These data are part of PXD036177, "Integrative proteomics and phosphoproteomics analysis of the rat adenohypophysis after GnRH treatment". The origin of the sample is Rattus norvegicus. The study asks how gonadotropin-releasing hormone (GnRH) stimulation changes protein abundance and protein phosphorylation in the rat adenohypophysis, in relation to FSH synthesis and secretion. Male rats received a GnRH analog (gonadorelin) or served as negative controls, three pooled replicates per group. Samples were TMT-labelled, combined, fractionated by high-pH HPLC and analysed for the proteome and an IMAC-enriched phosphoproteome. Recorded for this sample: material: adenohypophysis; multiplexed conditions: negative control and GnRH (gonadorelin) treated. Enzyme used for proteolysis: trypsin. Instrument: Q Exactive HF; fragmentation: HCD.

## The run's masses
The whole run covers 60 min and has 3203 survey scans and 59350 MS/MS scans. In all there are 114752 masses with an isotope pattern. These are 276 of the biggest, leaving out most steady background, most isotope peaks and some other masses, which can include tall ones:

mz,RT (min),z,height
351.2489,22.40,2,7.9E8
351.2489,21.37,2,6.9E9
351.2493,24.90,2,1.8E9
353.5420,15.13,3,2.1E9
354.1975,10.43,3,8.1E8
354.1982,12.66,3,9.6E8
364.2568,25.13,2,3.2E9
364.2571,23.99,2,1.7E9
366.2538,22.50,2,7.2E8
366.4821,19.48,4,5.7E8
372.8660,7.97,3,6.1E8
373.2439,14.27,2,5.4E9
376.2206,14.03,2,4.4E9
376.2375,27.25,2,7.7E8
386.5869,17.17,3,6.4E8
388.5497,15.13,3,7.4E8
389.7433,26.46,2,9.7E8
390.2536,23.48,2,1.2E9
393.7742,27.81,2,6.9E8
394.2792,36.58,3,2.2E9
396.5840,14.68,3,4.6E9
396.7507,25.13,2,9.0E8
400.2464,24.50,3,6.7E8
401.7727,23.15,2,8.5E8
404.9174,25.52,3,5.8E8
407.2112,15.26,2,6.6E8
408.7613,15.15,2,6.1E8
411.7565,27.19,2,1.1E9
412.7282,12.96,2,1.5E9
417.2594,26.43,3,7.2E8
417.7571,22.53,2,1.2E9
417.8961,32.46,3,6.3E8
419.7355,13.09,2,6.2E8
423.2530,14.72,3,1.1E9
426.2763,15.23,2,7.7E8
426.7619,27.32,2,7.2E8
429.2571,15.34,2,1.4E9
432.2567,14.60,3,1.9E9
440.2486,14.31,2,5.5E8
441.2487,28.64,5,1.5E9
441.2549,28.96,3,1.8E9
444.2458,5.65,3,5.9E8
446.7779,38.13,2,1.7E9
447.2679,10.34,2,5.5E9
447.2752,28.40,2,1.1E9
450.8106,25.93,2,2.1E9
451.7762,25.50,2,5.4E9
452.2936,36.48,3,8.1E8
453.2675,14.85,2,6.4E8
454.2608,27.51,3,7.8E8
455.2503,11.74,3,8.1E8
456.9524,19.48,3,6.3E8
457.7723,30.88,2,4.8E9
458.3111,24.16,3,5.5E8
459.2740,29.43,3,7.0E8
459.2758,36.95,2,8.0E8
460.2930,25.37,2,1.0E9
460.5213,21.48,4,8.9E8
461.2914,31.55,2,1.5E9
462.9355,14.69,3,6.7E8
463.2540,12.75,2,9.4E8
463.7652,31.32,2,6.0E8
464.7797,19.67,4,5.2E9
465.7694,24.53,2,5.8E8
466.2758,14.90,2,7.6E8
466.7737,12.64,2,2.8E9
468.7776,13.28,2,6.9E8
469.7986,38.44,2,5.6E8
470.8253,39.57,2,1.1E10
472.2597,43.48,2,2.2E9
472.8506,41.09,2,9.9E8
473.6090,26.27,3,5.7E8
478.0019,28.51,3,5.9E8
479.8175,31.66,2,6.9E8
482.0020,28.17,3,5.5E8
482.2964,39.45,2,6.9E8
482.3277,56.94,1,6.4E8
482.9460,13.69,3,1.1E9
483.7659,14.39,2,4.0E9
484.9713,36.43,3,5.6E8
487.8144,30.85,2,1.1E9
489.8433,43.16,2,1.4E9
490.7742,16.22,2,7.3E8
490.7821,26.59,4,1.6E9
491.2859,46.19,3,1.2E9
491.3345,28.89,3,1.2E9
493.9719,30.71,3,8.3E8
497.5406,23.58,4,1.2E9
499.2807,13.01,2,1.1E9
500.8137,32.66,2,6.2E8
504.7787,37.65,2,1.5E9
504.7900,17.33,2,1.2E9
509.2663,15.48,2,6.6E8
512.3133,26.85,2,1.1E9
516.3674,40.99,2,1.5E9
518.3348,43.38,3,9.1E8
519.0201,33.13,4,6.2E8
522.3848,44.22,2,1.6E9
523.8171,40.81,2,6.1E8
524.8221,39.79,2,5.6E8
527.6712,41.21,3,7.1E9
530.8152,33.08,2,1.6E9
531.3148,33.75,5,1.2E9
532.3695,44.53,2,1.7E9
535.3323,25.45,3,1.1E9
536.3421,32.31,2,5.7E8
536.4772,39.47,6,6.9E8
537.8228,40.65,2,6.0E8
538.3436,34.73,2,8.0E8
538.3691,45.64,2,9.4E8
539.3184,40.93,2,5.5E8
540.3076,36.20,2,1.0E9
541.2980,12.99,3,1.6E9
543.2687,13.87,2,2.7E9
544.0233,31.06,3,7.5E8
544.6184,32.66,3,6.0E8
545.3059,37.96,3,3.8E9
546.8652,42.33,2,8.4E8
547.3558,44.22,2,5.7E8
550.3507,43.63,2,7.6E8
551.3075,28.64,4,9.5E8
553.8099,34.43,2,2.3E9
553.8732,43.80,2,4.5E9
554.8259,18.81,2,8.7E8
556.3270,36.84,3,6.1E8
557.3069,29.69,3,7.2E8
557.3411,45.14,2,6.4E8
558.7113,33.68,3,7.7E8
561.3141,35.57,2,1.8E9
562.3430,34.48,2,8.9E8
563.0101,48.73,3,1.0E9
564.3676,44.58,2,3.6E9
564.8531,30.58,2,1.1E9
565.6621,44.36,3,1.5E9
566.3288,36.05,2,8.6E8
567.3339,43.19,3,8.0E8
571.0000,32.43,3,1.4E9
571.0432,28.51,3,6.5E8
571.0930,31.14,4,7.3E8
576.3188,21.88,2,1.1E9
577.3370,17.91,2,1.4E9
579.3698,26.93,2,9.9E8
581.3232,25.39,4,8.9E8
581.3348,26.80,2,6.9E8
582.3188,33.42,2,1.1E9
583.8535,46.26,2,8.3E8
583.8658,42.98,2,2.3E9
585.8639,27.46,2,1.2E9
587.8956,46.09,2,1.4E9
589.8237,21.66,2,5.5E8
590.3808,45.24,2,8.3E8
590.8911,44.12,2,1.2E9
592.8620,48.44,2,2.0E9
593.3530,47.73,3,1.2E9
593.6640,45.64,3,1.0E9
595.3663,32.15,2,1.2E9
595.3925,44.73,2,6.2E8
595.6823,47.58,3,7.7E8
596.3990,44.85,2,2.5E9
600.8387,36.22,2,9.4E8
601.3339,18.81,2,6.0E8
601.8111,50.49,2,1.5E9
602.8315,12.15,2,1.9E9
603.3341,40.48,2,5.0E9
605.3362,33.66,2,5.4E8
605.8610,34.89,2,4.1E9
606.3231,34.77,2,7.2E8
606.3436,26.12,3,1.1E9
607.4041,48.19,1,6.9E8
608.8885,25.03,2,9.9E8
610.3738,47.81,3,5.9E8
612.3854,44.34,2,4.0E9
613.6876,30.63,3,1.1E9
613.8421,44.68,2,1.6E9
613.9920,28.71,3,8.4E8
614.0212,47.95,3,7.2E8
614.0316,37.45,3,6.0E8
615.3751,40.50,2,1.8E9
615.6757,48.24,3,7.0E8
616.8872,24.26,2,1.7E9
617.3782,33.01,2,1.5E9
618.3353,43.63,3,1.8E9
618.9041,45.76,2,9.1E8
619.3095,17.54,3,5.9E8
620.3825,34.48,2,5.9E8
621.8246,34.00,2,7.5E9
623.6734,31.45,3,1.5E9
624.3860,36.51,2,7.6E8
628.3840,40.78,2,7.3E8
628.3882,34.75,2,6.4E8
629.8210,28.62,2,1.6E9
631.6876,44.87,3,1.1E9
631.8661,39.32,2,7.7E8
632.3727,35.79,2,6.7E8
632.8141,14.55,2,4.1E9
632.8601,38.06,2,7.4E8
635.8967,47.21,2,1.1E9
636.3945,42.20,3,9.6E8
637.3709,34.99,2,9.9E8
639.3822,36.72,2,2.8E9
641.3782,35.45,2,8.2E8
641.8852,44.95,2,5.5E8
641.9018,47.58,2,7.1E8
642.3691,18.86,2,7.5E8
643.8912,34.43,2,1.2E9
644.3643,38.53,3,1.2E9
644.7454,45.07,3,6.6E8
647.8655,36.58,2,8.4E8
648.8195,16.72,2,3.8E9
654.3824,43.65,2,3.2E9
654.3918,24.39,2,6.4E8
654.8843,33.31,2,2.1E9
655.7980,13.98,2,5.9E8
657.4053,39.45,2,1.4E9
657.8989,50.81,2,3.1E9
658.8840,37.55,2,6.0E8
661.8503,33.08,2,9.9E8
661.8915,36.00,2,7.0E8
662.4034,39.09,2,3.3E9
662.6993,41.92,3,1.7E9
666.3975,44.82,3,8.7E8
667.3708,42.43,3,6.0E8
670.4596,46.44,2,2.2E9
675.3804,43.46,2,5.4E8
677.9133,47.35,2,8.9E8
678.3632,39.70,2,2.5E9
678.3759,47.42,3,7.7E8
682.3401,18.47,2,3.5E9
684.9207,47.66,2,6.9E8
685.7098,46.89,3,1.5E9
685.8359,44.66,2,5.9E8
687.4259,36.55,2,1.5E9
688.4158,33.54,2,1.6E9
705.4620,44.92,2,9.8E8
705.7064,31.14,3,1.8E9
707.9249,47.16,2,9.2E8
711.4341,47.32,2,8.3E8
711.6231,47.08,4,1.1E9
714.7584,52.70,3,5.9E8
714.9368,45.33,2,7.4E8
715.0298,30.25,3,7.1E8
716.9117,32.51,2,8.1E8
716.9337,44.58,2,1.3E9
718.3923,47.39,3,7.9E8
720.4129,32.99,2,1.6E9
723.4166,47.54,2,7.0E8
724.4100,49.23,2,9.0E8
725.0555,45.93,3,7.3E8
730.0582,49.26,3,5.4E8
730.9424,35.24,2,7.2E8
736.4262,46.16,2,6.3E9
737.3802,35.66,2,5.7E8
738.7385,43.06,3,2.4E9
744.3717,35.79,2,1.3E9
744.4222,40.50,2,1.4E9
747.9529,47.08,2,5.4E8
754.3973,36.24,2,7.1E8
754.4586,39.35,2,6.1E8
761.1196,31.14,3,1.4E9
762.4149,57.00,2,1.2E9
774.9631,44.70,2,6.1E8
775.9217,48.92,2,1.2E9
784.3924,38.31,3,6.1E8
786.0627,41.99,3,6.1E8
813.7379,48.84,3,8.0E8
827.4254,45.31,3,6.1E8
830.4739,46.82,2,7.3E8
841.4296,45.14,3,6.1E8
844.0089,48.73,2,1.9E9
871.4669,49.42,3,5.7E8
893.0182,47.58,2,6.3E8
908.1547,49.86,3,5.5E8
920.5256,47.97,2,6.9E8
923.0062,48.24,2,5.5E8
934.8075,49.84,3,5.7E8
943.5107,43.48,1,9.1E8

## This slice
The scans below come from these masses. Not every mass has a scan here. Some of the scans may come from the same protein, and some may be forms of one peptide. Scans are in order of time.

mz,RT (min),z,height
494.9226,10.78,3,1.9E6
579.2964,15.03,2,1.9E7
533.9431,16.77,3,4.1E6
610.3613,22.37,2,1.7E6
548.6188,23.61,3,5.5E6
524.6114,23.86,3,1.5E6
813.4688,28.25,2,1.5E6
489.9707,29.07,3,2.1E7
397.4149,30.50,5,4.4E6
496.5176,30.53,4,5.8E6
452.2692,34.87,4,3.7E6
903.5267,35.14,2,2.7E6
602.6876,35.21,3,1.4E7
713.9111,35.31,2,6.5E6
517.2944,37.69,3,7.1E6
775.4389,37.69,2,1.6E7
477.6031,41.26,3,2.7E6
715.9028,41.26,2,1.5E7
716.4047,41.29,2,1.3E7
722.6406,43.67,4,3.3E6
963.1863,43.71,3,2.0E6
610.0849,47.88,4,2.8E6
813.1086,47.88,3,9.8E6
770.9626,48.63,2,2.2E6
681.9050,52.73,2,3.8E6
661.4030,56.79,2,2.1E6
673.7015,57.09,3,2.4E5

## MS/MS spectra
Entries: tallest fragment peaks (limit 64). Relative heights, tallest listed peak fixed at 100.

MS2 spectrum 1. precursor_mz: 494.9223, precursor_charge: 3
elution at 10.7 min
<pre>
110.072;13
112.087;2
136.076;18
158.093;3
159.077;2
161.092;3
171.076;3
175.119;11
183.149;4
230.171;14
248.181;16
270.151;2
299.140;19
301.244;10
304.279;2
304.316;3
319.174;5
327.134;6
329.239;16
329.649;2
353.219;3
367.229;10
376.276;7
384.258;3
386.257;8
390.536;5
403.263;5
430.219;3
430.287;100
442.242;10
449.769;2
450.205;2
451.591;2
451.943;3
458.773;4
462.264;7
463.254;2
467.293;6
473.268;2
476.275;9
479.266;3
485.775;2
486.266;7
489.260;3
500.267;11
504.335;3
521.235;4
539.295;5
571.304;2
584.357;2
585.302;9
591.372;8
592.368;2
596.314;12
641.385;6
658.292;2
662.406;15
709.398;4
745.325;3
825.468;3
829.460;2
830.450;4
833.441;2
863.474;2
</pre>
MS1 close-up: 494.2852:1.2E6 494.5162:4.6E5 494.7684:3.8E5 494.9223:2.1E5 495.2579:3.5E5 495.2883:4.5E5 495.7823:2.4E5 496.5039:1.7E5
ID: [+229.1629]-GVPTGPSHSDSGR
Confidence in the match: 90%
Source protein: Leucine zipper putative tumor suppressor 2 (Lzts2, Q3LUD4)
What each peak is:
| m/z | ion |
|---|---|
| 230.17 | whole tag |
| 110.07 | H immonium |
| 175.12 | y1 |
| 386.26 | b2 |
| 641.39 | b5 |
| 319.17 | y3 |
| 521.24 | y5 |
| 825.47 | b7 |
| 158.09 | y1-NH3 |
| 745.33 | y7 |
| 658.29 | y6 |
| 450.21 | y9^2+ |
| 112.09 | R-NH3 immonium |
| 329.65 | y6^2+ |
| 584.36 | b4 |

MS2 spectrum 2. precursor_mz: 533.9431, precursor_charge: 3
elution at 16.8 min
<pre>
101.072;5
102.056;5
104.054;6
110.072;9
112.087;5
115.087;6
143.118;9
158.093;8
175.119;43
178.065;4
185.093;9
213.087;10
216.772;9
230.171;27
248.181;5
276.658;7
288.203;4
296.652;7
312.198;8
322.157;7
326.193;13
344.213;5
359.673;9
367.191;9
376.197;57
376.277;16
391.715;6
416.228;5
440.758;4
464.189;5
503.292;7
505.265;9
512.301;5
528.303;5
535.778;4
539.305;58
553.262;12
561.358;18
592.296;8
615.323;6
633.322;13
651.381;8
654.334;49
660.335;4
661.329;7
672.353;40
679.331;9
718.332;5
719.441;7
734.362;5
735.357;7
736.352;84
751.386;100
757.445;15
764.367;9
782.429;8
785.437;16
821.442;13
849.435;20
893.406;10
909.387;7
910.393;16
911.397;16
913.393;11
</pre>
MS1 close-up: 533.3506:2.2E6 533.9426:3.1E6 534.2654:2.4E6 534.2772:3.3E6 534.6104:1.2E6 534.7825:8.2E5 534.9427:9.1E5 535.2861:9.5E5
ID: [+229.1629]-M[+15.9949]QSSGIPDGGHIR
Confidence in the match: 99%
Source protein: E3 ubiquitin-protein ligase UBR4 (Ubr4, Q2TL32)
What each peak is:
| m/z | ion |
|---|---|
| 751.39 | y7 |
| 736.35 | b5 |
| 539.31 | y5 |
| 376.20 | y7^2+ |
| 654.33 | y6 |
| 175.12 | y1 |
| 672.35 | b5-CH4SO |
| 230.17 | whole tag |
| 849.44 | b6 |
| 785.44 | b6-CH4SO |
| 821.44 | a6 |
| 213.09 | int PD |
| 679.33 | b4 |
| 367.19 | y7-H2O^2+ |
| 505.27 | b2 |
| 110.07 | H immonium |
| 185.09 | int PD-CO |
| 158.09 | y1-NH3 |
| 592.30 | b3 |
| 104.05 | M immonium |
| 112.09 | R-NH3 immonium |
| 734.36 | y7-NH3 |
| 464.19 | int PDGGH |
| 528.30 | b3-CH4SO |
| 101.07 | Q immonium |
| 288.20 | y2 |

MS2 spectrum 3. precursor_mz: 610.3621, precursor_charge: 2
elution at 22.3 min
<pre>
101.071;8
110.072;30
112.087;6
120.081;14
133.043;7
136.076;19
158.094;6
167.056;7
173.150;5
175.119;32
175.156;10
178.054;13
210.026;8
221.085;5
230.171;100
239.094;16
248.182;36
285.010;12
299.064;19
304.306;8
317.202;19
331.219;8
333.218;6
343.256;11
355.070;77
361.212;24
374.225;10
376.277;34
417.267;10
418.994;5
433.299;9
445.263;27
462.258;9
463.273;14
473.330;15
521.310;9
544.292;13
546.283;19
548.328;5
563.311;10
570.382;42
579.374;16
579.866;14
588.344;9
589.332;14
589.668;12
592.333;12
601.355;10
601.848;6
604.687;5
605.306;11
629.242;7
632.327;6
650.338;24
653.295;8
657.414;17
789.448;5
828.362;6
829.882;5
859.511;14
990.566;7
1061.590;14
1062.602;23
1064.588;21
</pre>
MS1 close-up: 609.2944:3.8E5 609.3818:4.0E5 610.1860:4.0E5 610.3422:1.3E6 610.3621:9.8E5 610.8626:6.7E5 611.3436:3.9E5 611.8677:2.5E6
ID: [+229.1629]-MTTSPPK[+229.1629]
Confidence in the match: 99%
Source protein: E3 ubiquitin-protein ligase UBR4 (Ubr4, Q2TL32)
What each peak is:
| m/z | ion |
|---|---|
| 230.17 | whole tag |
| 570.38 | y3 |
| 376.28 | y1 |
| 361.21 | b1 |
| 650.34 | b4 |
| 657.41 | y4 |
| 473.33 | y2 |
| 859.51 | y6 |
| 601.36 | p-H2O^2+ |
| 563.31 | b3 |
| 462.26 | b2 |
| 333.22 | a1 |
| 601.85 | p-NH3^2+ |
| 632.33 | b4-H2O |

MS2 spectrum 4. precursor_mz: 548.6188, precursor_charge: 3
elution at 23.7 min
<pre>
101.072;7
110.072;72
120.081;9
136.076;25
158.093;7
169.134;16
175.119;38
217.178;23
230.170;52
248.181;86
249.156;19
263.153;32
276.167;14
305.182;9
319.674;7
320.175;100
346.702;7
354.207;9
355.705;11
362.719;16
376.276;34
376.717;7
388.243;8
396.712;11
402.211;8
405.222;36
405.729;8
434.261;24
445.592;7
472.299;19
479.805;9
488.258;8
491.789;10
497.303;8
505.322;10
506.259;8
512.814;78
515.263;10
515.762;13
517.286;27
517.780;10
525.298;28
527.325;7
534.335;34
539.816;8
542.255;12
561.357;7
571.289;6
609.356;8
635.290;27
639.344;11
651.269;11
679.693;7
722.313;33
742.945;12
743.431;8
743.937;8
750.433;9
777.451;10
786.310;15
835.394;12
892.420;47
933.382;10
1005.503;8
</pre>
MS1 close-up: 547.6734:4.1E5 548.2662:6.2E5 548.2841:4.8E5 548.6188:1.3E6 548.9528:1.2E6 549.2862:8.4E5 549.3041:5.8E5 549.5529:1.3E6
ID: [+229.1629]-ASHNIGIAMDTER
Confidence in the match: 99%
Source protein: Dihydrolipoamide acetyltransferase component of pyruvate dehydrogenase complex (Dbt, F7EMY8)
What each peak is:
| m/z | ion |
|---|---|
| 320.18 | b4^2+ |
| 110.07 | H immonium |
| 230.17 | whole tag |
| 892.42 | y8 |
| 175.12 | y1 |
| 722.31 | y6 |
| 263.15 | b3^2+ |
| 525.30 | b3 |
| 835.39 | y7 |
| 396.71 | b6-NH3^2+ |
| 639.34 | b4 |
| 497.30 | a3 |
| 1005.50 | y9 |
| 388.24 | b2 |
| 376.72 | b5^2+ |
| 158.09 | y1-NH3 |

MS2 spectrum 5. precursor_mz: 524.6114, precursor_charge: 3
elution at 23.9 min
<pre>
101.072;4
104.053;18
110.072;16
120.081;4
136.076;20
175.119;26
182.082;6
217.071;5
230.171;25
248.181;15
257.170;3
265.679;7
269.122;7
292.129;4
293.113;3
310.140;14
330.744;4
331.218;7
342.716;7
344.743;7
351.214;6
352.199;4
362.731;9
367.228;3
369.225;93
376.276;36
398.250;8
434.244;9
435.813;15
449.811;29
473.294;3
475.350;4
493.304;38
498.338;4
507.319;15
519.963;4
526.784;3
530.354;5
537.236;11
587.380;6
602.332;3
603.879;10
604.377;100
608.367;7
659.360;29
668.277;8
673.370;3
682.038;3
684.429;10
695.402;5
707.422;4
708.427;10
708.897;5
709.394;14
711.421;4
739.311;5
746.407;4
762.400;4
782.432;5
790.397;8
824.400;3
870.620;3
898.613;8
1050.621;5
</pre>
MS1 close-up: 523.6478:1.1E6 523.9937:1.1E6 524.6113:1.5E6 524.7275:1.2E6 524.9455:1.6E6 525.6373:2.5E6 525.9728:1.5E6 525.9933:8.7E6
ID: [+229.1629]-TPSSGMSSTMK[+229.1629]
Confidence in the match: 99%
Source protein: E3 ubiquitin-protein ligase UBR4 (Ubr4, Q2TL32)
What each peak is:
| m/z | ion |
|---|---|
| 376.28 | y1 |
| 659.36 | b5 |
| 230.17 | whole tag |
| 104.05 | M immonium |
| 507.32 | y2 |
| 790.40 | b6 |
| 331.22 | b1 |
| 608.37 | y3 |
| 782.43 | y5 |
| 695.40 | y4 |
| 762.40 | a6 |
| 602.33 | b4 |

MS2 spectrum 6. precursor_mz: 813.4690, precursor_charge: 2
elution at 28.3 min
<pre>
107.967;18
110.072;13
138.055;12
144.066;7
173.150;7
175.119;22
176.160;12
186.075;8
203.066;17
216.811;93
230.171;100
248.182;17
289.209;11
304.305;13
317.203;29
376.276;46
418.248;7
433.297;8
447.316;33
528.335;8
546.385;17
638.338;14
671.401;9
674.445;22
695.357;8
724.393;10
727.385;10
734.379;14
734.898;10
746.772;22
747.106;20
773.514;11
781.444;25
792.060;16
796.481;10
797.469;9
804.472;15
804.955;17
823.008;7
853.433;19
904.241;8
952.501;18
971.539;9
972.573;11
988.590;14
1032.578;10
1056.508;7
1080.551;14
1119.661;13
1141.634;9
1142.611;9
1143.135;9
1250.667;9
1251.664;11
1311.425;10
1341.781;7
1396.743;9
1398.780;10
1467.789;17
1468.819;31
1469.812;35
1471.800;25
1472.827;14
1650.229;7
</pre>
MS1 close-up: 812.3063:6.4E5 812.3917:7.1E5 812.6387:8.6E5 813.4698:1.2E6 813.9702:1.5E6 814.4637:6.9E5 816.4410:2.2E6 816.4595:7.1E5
ID: [+229.1629]-STGYGSAVQVAK[+229.1629]
Confidence in the match: 99%
Source protein: Alcohol dehydrogenase 1 (Adh1, P06757)
What each peak is:
| m/z | ion |
|---|---|
| 230.17 | whole tag |
| 376.28 | y1 |
| 447.32 | y2 |
| 317.20 | b1 |
| 674.45 | y4 |
| 853.43 | b7 |
| 952.50 | b8 |
| 804.96 | p-NH3^2+ |
| 546.39 | y3 |
| 804.47 | p-H2O^2+ |
| 988.59 | y8 |
| 1080.55 | b9 |
| 638.34 | b4 |
| 1251.66 | b11 13C |
| 773.51 | y5 |
| 289.21 | a1 |
| 1250.67 | b11 |
| 695.36 | b5 |
| 418.25 | b2 |

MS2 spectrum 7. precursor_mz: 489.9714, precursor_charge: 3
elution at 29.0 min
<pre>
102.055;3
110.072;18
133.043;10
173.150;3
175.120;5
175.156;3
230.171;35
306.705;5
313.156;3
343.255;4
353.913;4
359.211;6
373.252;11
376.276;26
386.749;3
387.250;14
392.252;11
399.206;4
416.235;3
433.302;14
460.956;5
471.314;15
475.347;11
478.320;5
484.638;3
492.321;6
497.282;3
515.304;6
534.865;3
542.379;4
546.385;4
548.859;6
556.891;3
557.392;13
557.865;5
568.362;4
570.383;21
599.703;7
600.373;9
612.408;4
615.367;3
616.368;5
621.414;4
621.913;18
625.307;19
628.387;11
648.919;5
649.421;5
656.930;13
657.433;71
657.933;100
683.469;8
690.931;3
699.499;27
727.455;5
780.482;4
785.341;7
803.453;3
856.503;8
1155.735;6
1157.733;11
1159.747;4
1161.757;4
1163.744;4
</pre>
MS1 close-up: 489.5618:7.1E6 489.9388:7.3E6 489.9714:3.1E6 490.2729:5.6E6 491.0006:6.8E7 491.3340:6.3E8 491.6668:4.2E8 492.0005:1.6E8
ID: [+229.1629]-EGVLVEHVK[+229.1629]
Confidence in the match: 99%
Source protein: bis(5'-adenosyl)-triphosphatase (Enpp4, A0ABK0LW61)
What each peak is:
| m/z | ion |
|---|---|
| 230.17 | whole tag |
| 376.28 | y1 |
| 110.07 | H immonium |
| 475.35 | y2 |
| 628.39 | b4 |
| 856.50 | b6 |
| 359.21 | b1 |
| 515.30 | b3 |
| 306.71 | y3^2+ |
| 727.46 | b5 |
| 612.41 | y3 |
| 497.28 | b7^2+ |
| 102.06 | E immonium |
| 416.24 | b2 |

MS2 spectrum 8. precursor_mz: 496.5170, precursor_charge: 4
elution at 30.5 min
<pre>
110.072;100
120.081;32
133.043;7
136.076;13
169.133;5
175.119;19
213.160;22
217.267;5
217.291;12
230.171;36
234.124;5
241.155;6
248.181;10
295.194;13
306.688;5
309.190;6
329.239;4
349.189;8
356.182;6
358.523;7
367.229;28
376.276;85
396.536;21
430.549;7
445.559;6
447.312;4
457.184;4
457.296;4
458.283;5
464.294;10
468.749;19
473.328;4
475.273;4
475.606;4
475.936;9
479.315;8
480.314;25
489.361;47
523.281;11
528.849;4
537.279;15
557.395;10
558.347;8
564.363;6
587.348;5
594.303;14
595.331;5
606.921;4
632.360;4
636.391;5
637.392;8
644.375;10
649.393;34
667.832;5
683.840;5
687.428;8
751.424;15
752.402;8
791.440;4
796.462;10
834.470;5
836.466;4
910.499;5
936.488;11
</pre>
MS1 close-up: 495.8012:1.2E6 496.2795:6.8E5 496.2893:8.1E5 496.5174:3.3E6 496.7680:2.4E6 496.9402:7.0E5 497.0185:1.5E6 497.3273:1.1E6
ID: [+229.1629]-HIHGFDHNFC[+57.0215]LK[+229.1629]
Confidence in the match: 99%
Source protein: Galactose mutarotase (Galm, Q66HG4)
What each peak is:
| m/z | ion |
|---|---|
| 110.07 | H immonium |
| 376.28 | y1 |
| 489.36 | y2 |
| 230.17 | whole tag |
| 649.39 | y3 |
| 120.08 | F immonium |
| 367.23 | b1 |
| 480.31 | b2 |
| 396.54 | b8^3+ |
| 468.75 | b6^2+ |
| 537.28 | b7^2+ |
| 594.30 | b8^2+ |
| 936.49 | b6 |
| 796.46 | y4 |
| 133.04 | C(cam) immonium |
| 358.52 | b7^3+ |
| 445.56 | b9^3+ |
| 309.19 | b3^2+ |
| 683.84 | y9^2+ |
| 667.83 | b9^2+ |
| 910.50 | y5 |
| 457.18 | int HGFD |
| 632.36 | y3-NH3 |

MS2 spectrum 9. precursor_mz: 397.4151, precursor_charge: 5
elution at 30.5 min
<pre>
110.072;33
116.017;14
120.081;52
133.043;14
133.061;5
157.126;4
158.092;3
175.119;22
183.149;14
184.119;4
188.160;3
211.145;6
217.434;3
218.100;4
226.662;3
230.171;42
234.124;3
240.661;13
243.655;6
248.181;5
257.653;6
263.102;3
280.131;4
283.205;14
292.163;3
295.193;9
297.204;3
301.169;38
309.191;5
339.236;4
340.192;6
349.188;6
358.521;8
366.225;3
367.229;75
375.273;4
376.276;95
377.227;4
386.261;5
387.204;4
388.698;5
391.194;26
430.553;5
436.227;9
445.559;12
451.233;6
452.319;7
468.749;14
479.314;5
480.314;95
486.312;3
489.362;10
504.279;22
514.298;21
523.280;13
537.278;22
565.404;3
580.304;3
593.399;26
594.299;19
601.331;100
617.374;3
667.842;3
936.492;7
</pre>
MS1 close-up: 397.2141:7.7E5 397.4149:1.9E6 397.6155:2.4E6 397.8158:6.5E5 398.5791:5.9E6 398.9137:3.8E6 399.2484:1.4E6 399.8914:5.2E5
Same neutral mass as scan 8, in a different charge state and at about the same time. Recurring here: scan 8's b6, b6^2+, b7^2+, b7^3+, b8^2+, b9^3+, y1 and y2.
ID: [+229.1629]-HIHGFDHNFC[+57.0215]LK[+229.1629]
Confidence in the match: 99%
Source protein: Galactose mutarotase (Galm, Q66HG4)
What each peak is:
| m/z | ion |
|---|---|
| 480.31 | b2 |
| 376.28 | y1 |
| 367.23 | b1 |
| 120.08 | F immonium |
| 230.17 | whole tag |
| 110.07 | H immonium |
| 537.28 | b7^2+ |
| 594.30 | b8^2+ |
| 468.75 | b6^2+ |
| 133.04 | C(cam) immonium |
| 240.66 | b2^2+ |
| 445.56 | b9^3+ |
| 489.36 | y2 |
| 358.52 | b7^3+ |
| 452.32 | a2 |
| 936.49 | b6 |
| 309.19 | b3^2+ |
| 339.24 | a1 |
| 184.12 | b1^2+ |
| 617.37 | b3 |
| 263.10 | int FD |

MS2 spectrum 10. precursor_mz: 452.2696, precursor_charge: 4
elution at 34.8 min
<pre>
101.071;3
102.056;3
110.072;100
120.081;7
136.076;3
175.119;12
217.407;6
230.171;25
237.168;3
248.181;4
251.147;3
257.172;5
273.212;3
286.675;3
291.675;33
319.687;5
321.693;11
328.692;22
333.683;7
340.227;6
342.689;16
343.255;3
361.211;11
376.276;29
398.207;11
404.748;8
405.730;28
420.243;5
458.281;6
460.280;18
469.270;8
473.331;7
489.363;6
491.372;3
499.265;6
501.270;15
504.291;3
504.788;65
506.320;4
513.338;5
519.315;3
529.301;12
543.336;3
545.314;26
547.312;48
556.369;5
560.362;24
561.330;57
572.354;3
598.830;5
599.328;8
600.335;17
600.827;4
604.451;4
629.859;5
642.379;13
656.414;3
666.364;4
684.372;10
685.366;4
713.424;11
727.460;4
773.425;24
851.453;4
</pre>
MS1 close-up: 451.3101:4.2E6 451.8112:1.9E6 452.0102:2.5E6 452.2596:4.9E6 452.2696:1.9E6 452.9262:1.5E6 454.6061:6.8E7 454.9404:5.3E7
ID: [+229.1629]-EVPEGPIPPSTPK[+229.1629]
Confidence in the match: 85%
Alternative assignments: none of these (prob. 15%)
Source protein: Beta-galactosidase (Glb1, A6I3N5)
What each peak is:
| m/z | ion |
|---|---|
| 376.28 | y1 |
| 230.17 | whole tag |
| 684.37 | b4 |
| 473.33 | y2 |
| 458.28 | b2 |
| 556.37 | y3-H2O |
| 666.36 | b4-H2O |
| 237.17 | y2^2+ |
| 102.06 | E immonium |

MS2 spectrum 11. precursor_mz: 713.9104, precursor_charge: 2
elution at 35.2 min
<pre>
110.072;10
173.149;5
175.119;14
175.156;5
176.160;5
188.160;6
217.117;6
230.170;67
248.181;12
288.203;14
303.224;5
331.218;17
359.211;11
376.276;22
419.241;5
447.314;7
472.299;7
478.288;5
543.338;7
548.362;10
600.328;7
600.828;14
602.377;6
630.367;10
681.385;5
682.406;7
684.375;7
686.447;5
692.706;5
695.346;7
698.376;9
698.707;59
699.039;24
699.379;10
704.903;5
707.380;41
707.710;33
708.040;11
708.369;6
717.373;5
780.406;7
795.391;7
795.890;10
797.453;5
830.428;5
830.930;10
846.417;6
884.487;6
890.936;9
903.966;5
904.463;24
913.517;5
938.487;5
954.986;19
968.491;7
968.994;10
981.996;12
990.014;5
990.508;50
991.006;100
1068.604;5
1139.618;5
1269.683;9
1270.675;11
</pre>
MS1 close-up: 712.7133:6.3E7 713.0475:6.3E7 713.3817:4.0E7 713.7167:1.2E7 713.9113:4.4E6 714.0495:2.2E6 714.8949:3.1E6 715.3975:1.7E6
ID: [+229.1629]-ELASPVSPELR
Confidence in the match: 90%
Source protein: E3 ubiquitin-protein ligase UBR4 (Ubr4, Q2TL32)
What each peak is:
| m/z | ion |
|---|---|
| 230.17 | whole tag |
| 331.22 | a1 |
| 288.20 | y2 |
| 175.12 | y1 |
| 359.21 | b1 |
| 630.37 | b4 |
| 472.30 | b2 |
| 543.34 | b3 |
| 602.38 | a4 |
| 884.49 | y8 |
| 704.90 | p-H2O^2+ |
| 913.52 | b7 |
| 1068.60 | y10 |
| 1139.62 | b9 |
| 938.49 | y9-NH3 |
| 797.45 | y7 |

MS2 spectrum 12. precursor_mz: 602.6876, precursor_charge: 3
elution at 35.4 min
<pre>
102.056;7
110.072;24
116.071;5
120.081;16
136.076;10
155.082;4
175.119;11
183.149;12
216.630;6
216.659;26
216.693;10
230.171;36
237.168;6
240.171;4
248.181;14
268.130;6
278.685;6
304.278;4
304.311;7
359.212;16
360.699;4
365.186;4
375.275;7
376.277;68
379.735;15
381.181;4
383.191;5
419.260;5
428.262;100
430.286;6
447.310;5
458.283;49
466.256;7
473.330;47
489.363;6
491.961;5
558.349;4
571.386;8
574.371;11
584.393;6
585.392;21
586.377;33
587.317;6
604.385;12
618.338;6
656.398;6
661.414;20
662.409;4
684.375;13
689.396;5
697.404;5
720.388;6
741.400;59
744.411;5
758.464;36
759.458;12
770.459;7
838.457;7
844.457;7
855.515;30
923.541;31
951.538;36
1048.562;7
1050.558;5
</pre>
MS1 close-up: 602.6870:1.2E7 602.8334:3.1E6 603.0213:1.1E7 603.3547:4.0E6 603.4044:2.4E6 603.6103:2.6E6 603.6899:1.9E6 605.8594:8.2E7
Same neutral mass as scan 10, in a different charge state. Shared peaks include scan 10's b2, b4, y1, y2 and y2^2+.
ID: [+229.1629]-EVPEGPIPPSTPK[+229.1629]
Confidence in the match: 99%
Source protein: Beta-galactosidase (Glb1, A6I3N5)
What each peak is:
| m/z | ion |
|---|---|
| 428.26 | y6^2+ |
| 376.28 | y1 |
| 741.40 | b5 |
| 458.28 | b2 |
| 473.33 | y2 |
| 758.46 | y5 |
| 230.17 | whole tag |
| 951.54 | b7 |
| 923.54 | a7 |
| 855.52 | y6 |
| 661.41 | y4 |
| 359.21 | b1 |
| 379.74 | y5^2+ |
| 684.38 | b4 |
| 102.06 | E immonium |
| 838.46 | b6 |
| 237.17 | y2^2+ |
| 430.29 | a2 |
| 278.69 | y3-H2O^2+ |
| 383.19 | int VPEG |
| 419.26 | y6-H2O^2+ |
| 155.08 | int GP |
| 381.18 | int PEGP |

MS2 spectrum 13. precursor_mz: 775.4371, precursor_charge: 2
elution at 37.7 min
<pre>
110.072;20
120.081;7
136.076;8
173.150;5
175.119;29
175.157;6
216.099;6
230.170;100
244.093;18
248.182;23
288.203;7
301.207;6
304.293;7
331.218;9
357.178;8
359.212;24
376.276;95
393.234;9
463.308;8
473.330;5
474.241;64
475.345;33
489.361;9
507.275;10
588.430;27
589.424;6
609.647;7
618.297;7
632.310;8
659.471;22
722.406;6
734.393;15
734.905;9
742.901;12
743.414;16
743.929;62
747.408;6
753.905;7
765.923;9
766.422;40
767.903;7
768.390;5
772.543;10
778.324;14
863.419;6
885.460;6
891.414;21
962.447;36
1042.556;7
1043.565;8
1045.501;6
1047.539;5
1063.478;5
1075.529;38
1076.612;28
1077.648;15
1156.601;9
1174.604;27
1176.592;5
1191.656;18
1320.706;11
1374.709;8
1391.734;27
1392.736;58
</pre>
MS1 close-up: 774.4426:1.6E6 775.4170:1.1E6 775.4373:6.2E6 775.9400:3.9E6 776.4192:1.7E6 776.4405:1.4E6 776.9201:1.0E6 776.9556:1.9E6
ID: [+229.1629]-EDGSC[+57.0215]LALVK[+229.1629]
Confidence in the match: 99%
Source protein: E3 ubiquitin-protein ligase UBR4 (Ubr4, Q2TL32)
What each peak is:
| m/z | ion |
|---|---|
| 230.17 | whole tag |
| 376.28 | y1 |
| 474.24 | b2 |
| 766.42 | p-H2O^2+ |
| 1075.53 | b8 |
| 962.45 | b7 |
| 475.35 | y2 |
| 1174.60 | b9 |
| 588.43 | y3 |
| 359.21 | b1 |
| 659.47 | y4 |
| 891.41 | b6 |
| 1191.66 | y9 |
| 778.32 | b5 |
| 772.54 | y5 |
| 1156.60 | b9-H2O |
| 331.22 | a1 |
| 618.30 | b4 |
| 863.42 | a6 |
| 1047.54 | a8 |

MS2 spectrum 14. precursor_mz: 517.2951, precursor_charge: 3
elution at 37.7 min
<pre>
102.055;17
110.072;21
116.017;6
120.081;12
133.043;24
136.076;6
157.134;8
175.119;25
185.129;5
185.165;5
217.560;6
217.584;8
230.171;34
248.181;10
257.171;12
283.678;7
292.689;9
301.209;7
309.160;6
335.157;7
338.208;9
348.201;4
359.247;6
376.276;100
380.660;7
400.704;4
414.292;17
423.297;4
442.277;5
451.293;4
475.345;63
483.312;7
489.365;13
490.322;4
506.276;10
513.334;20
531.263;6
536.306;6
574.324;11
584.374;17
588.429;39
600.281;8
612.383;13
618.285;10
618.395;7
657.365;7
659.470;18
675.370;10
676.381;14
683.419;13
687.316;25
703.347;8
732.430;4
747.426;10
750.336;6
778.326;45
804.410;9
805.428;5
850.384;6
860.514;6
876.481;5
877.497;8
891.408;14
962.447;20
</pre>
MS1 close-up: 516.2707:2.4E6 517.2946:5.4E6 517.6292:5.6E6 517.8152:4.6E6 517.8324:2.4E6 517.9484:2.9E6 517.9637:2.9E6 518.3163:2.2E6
The same neutral mass as scan 13, in a different charge state and at about the same time. Shared peaks include scan 13's b5, b6, b7, y1, y2, y3 and y4.
ID: [+229.1629]-EDGSC[+57.0215]LALVK[+229.1629]
Confidence in the match: 99%
Source protein: E3 ubiquitin-protein ligase UBR4 (Ubr4, Q2TL32)
What each peak is:
| m/z | ion |
|---|---|
| 376.28 | y1 |
| 475.35 | y2 |
| 778.33 | b5 |
| 588.43 | y3 |
| 230.17 | whole tag |
| 133.04 | C(cam) immonium |
| 962.45 | b7 |
| 659.47 | y4 |
| 102.06 | E immonium |
| 891.41 | b6 |
| 600.28 | b4-H2O |
| 531.26 | b3 |
| 750.34 | a5 |
| 359.25 | y1-NH3 |

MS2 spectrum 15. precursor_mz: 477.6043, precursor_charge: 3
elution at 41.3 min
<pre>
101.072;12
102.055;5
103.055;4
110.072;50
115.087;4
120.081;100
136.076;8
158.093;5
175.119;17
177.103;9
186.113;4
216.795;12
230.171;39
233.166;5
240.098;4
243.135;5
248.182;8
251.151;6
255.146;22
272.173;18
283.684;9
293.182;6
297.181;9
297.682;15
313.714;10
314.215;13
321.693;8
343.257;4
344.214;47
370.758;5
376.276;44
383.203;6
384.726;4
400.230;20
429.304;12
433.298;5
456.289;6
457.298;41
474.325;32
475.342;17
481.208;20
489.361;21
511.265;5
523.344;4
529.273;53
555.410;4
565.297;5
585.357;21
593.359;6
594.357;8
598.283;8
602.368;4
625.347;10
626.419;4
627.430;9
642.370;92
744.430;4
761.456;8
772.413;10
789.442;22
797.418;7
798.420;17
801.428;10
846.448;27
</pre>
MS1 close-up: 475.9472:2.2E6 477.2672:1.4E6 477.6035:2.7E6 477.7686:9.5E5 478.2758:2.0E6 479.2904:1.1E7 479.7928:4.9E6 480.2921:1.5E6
ID: [+229.1629]-NLQGFLEQPR
Confidence in the match: 99%
Source protein: E3 ubiquitin-protein ligase UBR4 (Ubr4, Q2TL32)
What each peak is:
| m/z | ion |
|---|---|
| 120.08 | F immonium |
| 529.27 | y4 |
| 344.21 | b1 |
| 457.30 | b2 |
| 230.17 | whole tag |
| 846.45 | y7 |
| 789.44 | b5 |
| 255.15 | y2-NH3 |
| 585.36 | b3 |
| 400.23 | y3 |
| 272.17 | y2 |
| 175.12 | y1 |
| 101.07 | Q immonium |
| 429.30 | a2 |
| 625.35 | b4-NH3 |
| 772.41 | b5-NH3 |
| 761.46 | a5 |
| 383.20 | y3-NH3 |
| 511.27 | y4-H2O |
| 158.09 | y1-NH3 |
| 102.06 | E immonium |
| 243.14 | int LE |

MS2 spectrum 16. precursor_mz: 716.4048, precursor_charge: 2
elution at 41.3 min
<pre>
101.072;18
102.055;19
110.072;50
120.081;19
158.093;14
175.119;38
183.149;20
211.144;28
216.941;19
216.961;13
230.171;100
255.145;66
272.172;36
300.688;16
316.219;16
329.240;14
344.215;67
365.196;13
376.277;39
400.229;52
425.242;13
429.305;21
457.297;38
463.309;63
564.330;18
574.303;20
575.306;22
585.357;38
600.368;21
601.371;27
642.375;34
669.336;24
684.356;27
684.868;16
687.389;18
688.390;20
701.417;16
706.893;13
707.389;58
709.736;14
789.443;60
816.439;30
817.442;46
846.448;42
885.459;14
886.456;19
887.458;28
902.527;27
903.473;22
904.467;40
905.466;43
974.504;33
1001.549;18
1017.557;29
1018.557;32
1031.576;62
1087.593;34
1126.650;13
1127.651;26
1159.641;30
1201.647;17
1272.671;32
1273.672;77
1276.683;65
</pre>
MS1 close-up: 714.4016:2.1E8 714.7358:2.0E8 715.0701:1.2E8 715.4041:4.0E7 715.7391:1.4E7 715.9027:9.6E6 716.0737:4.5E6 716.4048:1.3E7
ID: [+229.1629]-NLQGFLEQPR as its M+1 isotope
Confidence in the match: 99%
Source protein: E3 ubiquitin-protein ligase UBR4 (Ubr4, Q2TL32)
What each peak is:
| m/z | ion |
|---|---|
| 230.17 | whole tag |
| 344.22 | b1 |
| 255.15 | y2-NH3 |
| 1031.58 | b7 |
| 789.44 | b5 |
| 707.39 | p-NH3^2+ |
| 400.23 | y3 |
| 846.45 | y7 |
| 585.36 | b3 |
| 457.30 | b2 |
| 175.12 | y1 |
| 272.17 | y2 |
| 642.38 | b4 |
| 1087.59 | y9 |
| 974.50 | y8 |
| 1159.64 | b8 |
| 902.53 | b6 |
| 429.31 | a2 |
| 102.06 | E immonium |
| 120.08 | F immonium |
| 101.07 | Q immonium |
| 316.22 | a1 |
| 158.09 | y1-NH3 |
| 706.89 | p-H2O^2+ |

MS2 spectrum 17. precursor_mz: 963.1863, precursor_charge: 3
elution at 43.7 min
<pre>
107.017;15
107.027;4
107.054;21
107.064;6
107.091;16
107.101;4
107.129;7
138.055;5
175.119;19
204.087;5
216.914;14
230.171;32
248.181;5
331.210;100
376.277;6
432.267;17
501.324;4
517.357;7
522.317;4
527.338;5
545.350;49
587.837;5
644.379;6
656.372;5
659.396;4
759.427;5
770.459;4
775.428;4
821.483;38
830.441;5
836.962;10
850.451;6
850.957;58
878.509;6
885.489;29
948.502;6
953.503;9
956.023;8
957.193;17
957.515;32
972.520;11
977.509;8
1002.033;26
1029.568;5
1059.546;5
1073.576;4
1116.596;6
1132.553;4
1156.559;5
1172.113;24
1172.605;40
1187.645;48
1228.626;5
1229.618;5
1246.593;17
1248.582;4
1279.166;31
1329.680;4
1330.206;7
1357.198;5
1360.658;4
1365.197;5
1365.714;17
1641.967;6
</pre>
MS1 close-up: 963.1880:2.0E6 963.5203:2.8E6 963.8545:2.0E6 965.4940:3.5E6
ID: [+229.1629]-TTLPQDC[+57.0215]SNPK[+229.1629]PIFSSPIN[+0.9840]GVR
Confidence in the match: 98%
Source protein: Beta-galactosidase (Glb1, A6I3N5)
What each peak is:
| m/z | ion |
|---|---|
| 331.21 | y3 |
| 850.96 | b11^2+ |
| 545.35 | b3 |
| 1187.65 | y11 |
| 1172.61 | y19^2+ 13C |
| 821.48 | y13^2+ |
| 230.17 | whole tag |
| 957.52 | p-NH3^3+ |
| 1279.17 | b19^2+ |
| 885.49 | b6 |
| 1002.03 | y16^2+ |
| 1172.11 | y19^2+ |
| 175.12 | y1 |
| 432.27 | b2 |
| 957.19 | p-H2O^3+ |
| 1246.59 | b9 |
| 977.51 | y9 |
| 956.02 | b13^2+ |
| 517.36 | a3 |
| 878.51 | y14^2+ |
| 1116.60 | b16^2+ |
| 1641.97 | y13 |
| 1357.20 | b21^2+ |
| 830.44 | y8 |
| 1029.57 | b14^2+ |
| 656.37 | y6 |
| 527.34 | b3-H2O |
| 1059.55 | y17^2+ |
| 1228.63 | y20^2+ |
| 770.46 | b5 |
| 1132.55 | b8 |
| 1073.58 | y10-NH3 |

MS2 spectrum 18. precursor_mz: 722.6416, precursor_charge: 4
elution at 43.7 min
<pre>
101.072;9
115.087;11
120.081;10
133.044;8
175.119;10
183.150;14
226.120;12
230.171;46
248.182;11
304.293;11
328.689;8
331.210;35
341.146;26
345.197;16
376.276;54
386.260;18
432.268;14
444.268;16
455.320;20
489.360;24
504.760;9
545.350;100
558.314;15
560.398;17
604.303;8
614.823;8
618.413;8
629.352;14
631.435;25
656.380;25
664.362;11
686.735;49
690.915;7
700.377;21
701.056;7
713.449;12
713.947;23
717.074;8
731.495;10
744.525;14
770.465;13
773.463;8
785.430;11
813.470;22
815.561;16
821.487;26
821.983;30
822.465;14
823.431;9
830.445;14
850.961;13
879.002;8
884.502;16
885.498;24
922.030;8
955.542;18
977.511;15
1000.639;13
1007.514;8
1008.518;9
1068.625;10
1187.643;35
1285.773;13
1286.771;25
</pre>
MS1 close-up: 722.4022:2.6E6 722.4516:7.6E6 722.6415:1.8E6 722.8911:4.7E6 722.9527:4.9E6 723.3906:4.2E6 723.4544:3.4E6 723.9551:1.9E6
Same neutral mass as scan 17, at another charge and at about the same time. Recurring here: scan 17's b11^2+, y1, y3, y6, y8, y9, y11 and y13^2+.
ID: [+229.1629]-TTLPQDC[+57.0215]SNPK[+229.1629]PIFSSPIN[+0.9840]GVR
Confidence in the match: 98%
Source protein: Beta-galactosidase (Glb1, A6I3N5)
What each peak is:
| m/z | ion |
|---|---|
| 545.35 | b3 |
| 230.17 | whole tag |
| 331.21 | y3 |
| 1187.64 | y11 |
| 821.98 | y13^2+ 13C |
| 341.15 | int PQD |
| 821.49 | y13^2+ |
| 656.38 | y6 |
| 885.50 | b6 |
| 977.51 | y9 |
| 830.45 | y8 |
| 432.27 | b2 |
| 770.47 | b5 |
| 850.96 | b11^2+ |
| 175.12 | y1 |
| 120.08 | F immonium |
| 101.07 | Q immonium |
| 922.03 | y15^2+ |
| 328.69 | y6^2+ |
| 133.04 | C(cam) immonium |

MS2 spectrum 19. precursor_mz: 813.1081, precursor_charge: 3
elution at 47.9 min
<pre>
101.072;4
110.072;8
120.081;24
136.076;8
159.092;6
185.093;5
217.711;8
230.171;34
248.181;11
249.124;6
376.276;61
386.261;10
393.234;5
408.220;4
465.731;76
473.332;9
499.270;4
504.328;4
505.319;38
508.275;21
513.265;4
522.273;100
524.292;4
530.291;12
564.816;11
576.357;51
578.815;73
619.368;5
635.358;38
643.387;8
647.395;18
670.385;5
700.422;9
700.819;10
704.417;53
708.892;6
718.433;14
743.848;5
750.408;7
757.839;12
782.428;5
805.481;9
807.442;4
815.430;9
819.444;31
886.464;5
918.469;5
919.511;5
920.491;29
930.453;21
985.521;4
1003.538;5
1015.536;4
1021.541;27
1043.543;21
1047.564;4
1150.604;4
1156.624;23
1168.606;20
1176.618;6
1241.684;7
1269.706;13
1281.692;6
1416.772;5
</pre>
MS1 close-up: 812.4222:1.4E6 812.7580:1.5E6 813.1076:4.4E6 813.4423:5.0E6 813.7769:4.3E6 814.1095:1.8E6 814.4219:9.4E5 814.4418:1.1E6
ID: [+229.1629]-YHLGN[+0.9840]DIILFTTDGAAEK[+229.1629]
Confidence in the match: 95%
Source protein: Beta-galactosidase (Glb1, A6I3N5)
What each peak is:
| m/z | ion |
|---|---|
| 522.27 | b7^2+ |
| 465.73 | b6^2+ |
| 578.82 | b8^2+ |
| 376.28 | y1 |
| 704.42 | y5 |
| 576.36 | y3 |
| 505.32 | y2 |
| 635.36 | b9^2+ |
| 230.17 | whole tag |
| 819.44 | y6 |
| 920.49 | y7 |
| 1021.54 | y8 |
| 120.08 | F immonium |
| 1156.62 | b8 |
| 930.45 | b6 |
| 1043.54 | b7 |
| 1168.61 | y9 |
| 647.40 | y4 |
| 1269.71 | b9 |
| 530.29 | b2 |
| 815.43 | b5 |
| 110.07 | H immonium |
| 136.08 | Y immonium |
| 750.41 | b11-H2O^2+ |
| 708.89 | b10^2+ |
| 1281.69 | y10 |
| 249.12 | int FT |
| 1003.54 | y8-H2O |
| 393.23 | b1 |
| 1416.77 | b10 |
| 408.22 | b5^2+ |
| 1150.60 | y9-H2O |
| 513.27 | b7-H2O^2+ |

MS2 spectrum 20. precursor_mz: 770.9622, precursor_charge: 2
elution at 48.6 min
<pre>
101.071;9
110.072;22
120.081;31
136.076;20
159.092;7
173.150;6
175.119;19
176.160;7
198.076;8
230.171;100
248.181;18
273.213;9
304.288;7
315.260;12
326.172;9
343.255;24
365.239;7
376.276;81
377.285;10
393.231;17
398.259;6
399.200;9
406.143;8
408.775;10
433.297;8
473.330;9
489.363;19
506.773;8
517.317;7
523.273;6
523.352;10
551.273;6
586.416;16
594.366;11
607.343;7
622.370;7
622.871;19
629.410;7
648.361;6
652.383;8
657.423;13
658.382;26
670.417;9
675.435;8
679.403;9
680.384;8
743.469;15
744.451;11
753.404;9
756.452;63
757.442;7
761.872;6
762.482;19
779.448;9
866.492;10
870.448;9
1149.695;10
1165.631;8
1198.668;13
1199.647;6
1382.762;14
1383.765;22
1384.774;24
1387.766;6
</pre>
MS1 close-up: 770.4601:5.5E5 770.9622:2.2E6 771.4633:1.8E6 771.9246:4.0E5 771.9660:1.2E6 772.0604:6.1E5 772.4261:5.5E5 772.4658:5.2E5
ID: [+229.1629]-ISSYVSWIK[+229.1629]
Confidence in the match: 99%
Source protein: E3 ubiquitin-protein ligase UBR4 (Ubr4, Q2TL32)
What each peak is:
| m/z | ion |
|---|---|
| 230.17 | whole tag |
| 376.28 | y1 |
| 343.26 | b1 |
| 136.08 | Y immonium |
| 762.48 | y4 |
| 489.36 | y2 |
| 1198.67 | y8 |
| 315.26 | a1 |
| 744.45 | y4-H2O |
| 866.49 | b6 |
| 779.45 | b5 |
| 1165.63 | b8 |
| 675.44 | y3 |
| 680.38 | b4 |
| 517.32 | b3 |
| 159.09 | W immonium |

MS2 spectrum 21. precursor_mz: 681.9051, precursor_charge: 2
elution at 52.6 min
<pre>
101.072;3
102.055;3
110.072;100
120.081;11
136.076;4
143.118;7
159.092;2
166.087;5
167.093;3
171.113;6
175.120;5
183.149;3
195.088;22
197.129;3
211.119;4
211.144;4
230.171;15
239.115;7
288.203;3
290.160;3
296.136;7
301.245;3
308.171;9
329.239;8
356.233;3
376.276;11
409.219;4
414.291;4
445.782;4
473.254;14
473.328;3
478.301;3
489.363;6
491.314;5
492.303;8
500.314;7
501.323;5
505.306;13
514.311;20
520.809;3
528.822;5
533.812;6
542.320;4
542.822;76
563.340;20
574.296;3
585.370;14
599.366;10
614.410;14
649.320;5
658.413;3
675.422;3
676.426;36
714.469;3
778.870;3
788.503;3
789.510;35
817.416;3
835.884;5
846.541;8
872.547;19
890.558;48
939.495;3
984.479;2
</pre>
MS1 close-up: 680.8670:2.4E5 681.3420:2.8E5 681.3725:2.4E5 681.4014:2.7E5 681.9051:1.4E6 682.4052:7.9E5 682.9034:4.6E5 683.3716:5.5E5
ID: [+229.1629]-VYAILTHGIF
Confidence in the match: 99%
Source protein: Ribose-phosphate pyrophosphokinase 1 (Prps1, P60892) (or a close relative)
What each peak is:
| m/z | ion |
|---|---|
| 110.07 | H immonium |
| 542.82 | b8^2+ |
| 890.56 | b6 |
| 676.43 | b4 |
| 789.51 | b5 |
| 195.09 | int HG |
| 563.34 | b3 |
| 514.31 | b7^2+ |
| 872.55 | b6-H2O |
| 230.17 | whole tag |
| 473.25 | y4 |
| 505.31 | b7-H2O^2+ |
| 120.08 | F immonium |
| 599.37 | b9^2+ |
| 308.17 | int HGI |
| 329.24 | b1 |
| 492.30 | b2 |
| 296.14 | int THG |
| 143.12 | int GI-CO |
| 239.12 | int TH |
| 533.81 | b8-H2O^2+ |
| 171.11 | int GI |
| 166.09 | y1 |
| 136.08 | Y immonium |
| 211.12 | int TH-CO |
| 409.22 | int LTHG |
| 167.09 | int HG-CO |
| 301.25 | a1 |
| 574.30 | y5 |
| 658.41 | b4-H2O |

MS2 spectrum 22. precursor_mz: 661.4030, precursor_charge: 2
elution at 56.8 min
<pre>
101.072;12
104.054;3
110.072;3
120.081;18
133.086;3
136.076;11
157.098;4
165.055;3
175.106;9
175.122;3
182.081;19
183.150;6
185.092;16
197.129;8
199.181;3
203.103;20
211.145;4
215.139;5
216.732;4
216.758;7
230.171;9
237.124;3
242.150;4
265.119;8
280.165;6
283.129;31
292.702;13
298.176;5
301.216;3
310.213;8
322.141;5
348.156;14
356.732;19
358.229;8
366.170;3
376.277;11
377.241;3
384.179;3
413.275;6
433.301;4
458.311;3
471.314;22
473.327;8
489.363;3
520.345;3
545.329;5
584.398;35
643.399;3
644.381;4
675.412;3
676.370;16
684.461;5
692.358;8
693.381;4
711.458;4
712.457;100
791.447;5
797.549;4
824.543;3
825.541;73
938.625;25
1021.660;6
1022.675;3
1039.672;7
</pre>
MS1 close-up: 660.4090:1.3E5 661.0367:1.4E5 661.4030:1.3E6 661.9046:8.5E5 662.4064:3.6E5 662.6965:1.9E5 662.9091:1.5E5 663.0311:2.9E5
ID: [+229.1629]-QLLQLLTTY
Confidence in the match: 99%
Source protein: E3 ubiquitin-protein ligase UBR4 (Ubr4, Q2TL32)
What each peak is:
| m/z | ion |
|---|---|
| 712.46 | b4 |
| 825.54 | b5 |
| 584.40 | b3 |
| 283.13 | y2 |
| 938.63 | b6 |
| 471.31 | b2 |
| 203.10 | int TT |
| 182.08 | y1 |
| 185.09 | int TT-H2O |
| 101.07 | Q immonium |
| 136.08 | Y immonium |
| 230.17 | whole tag |
| 358.23 | b1 |
| 265.12 | y2-H2O |
| 197.13 | int LT-H2O |
| 1039.67 | b7 |
| 1021.66 | b7-H2O |
| 215.14 | int LT |
| 684.46 | a4 |
| 797.55 | a5 |
| 242.15 | int LQ |
| 384.18 | y3 |
| 366.17 | y3-H2O |

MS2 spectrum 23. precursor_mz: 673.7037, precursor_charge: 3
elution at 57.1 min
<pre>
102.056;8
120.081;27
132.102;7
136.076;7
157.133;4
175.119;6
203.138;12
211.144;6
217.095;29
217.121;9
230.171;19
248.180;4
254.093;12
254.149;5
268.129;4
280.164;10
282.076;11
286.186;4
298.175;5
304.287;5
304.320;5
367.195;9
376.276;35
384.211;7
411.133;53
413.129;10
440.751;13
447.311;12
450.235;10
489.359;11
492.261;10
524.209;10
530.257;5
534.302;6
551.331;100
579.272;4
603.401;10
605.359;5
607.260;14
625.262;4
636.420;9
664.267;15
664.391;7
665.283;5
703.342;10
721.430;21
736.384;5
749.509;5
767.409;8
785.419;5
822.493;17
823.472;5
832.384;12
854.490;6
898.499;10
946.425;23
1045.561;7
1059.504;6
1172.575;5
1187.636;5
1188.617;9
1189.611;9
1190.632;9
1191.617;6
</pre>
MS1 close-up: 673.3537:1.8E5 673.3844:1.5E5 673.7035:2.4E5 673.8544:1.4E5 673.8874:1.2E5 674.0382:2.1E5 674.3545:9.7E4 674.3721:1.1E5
ID: no reliable match

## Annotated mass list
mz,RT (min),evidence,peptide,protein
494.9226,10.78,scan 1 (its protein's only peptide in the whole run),[+229.1629]-GVPTGPSHSDSGR,Lzts2 (rests on one peptide)
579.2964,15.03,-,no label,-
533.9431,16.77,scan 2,[+229.1629]-M[+15.9949]QSSGIPDGGHIR,Ubr4
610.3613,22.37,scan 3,[+229.1629]-MTTSPPK[+229.1629],Ubr4
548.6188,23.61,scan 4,[+229.1629]-ASHNIGIAMDTER,Dbt
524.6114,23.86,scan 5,[+229.1629]-TPSSGMSSTMK[+229.1629],Ubr4
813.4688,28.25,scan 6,[+229.1629]-STGYGSAVQVAK[+229.1629],Adh1
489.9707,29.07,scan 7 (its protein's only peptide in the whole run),[+229.1629]-EGVLVEHVK[+229.1629],Enpp4 (rests on one peptide)
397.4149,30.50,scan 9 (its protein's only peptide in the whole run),[+229.1629]-HIHGFDHNFC[+57.0215]LK[+229.1629],Galm (rests on one peptide)
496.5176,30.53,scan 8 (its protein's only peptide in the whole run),[+229.1629]-HIHGFDHNFC[+57.0215]LK[+229.1629],Galm (rests on one peptide)
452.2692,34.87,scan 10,[+229.1629]-EVPEGPIPPSTPK[+229.1629],Glb1
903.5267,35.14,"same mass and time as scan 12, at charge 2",[+229.1629]-EVPEGPIPPSTPK[+229.1629],Glb1
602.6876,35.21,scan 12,[+229.1629]-EVPEGPIPPSTPK[+229.1629],Glb1
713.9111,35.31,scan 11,[+229.1629]-ELASPVSPELR,Ubr4
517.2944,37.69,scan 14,[+229.1629]-EDGSC[+57.0215]LALVK[+229.1629],Ubr4
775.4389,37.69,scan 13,[+229.1629]-EDGSC[+57.0215]LALVK[+229.1629],Ubr4
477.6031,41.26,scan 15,[+229.1629]-NLQGFLEQPR,Ubr4
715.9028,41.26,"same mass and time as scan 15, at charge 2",[+229.1629]-NLQGFLEQPR,Ubr4
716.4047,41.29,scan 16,[+229.1629]-NLQGFLEQPR as its M+1 isotope,Ubr4
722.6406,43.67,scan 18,[+229.1629]-TTLPQDC[+57.0215]SNPK[+229.1629]PIFSSPIN[+0.9840]GVR,Glb1
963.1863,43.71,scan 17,[+229.1629]-TTLPQDC[+57.0215]SNPK[+229.1629]PIFSSPIN[+0.9840]GVR,Glb1
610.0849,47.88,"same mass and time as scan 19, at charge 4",[+229.1629]-YHLGN[+0.9840]DIILFTTDGAAEK[+229.1629],Glb1
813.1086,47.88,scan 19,[+229.1629]-YHLGN[+0.9840]DIILFTTDGAAEK[+229.1629],Glb1
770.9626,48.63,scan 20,[+229.1629]-ISSYVSWIK[+229.1629],Ubr4
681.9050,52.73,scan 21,[+229.1629]-VYAILTHGIF,Prps1 (or a close relative)
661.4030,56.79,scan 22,[+229.1629]-QLLQLLTTY,Ubr4
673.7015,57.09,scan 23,no label,-

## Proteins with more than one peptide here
- Scans 2, 3, 5, 11, 13, 14, 15, 16, 20 and 22: 8 peptides of E3 ubiquitin-protein ligase UBR4 (Ubr4, Q2TL32). These scans cover residues 175-185, 1049-1057, 1472-1478, 1491-1499, 1721-1730, 1732-1742, 2741-2753 and 5024-5033 of its 5194 residues.
- Scans 10, 12, 17, 18 and 19: 3 peptides of Beta-galactosidase (Glb1, A6I3N5). These scans cover residues 210-227, 360-372 and 421-442 of its 647 residues.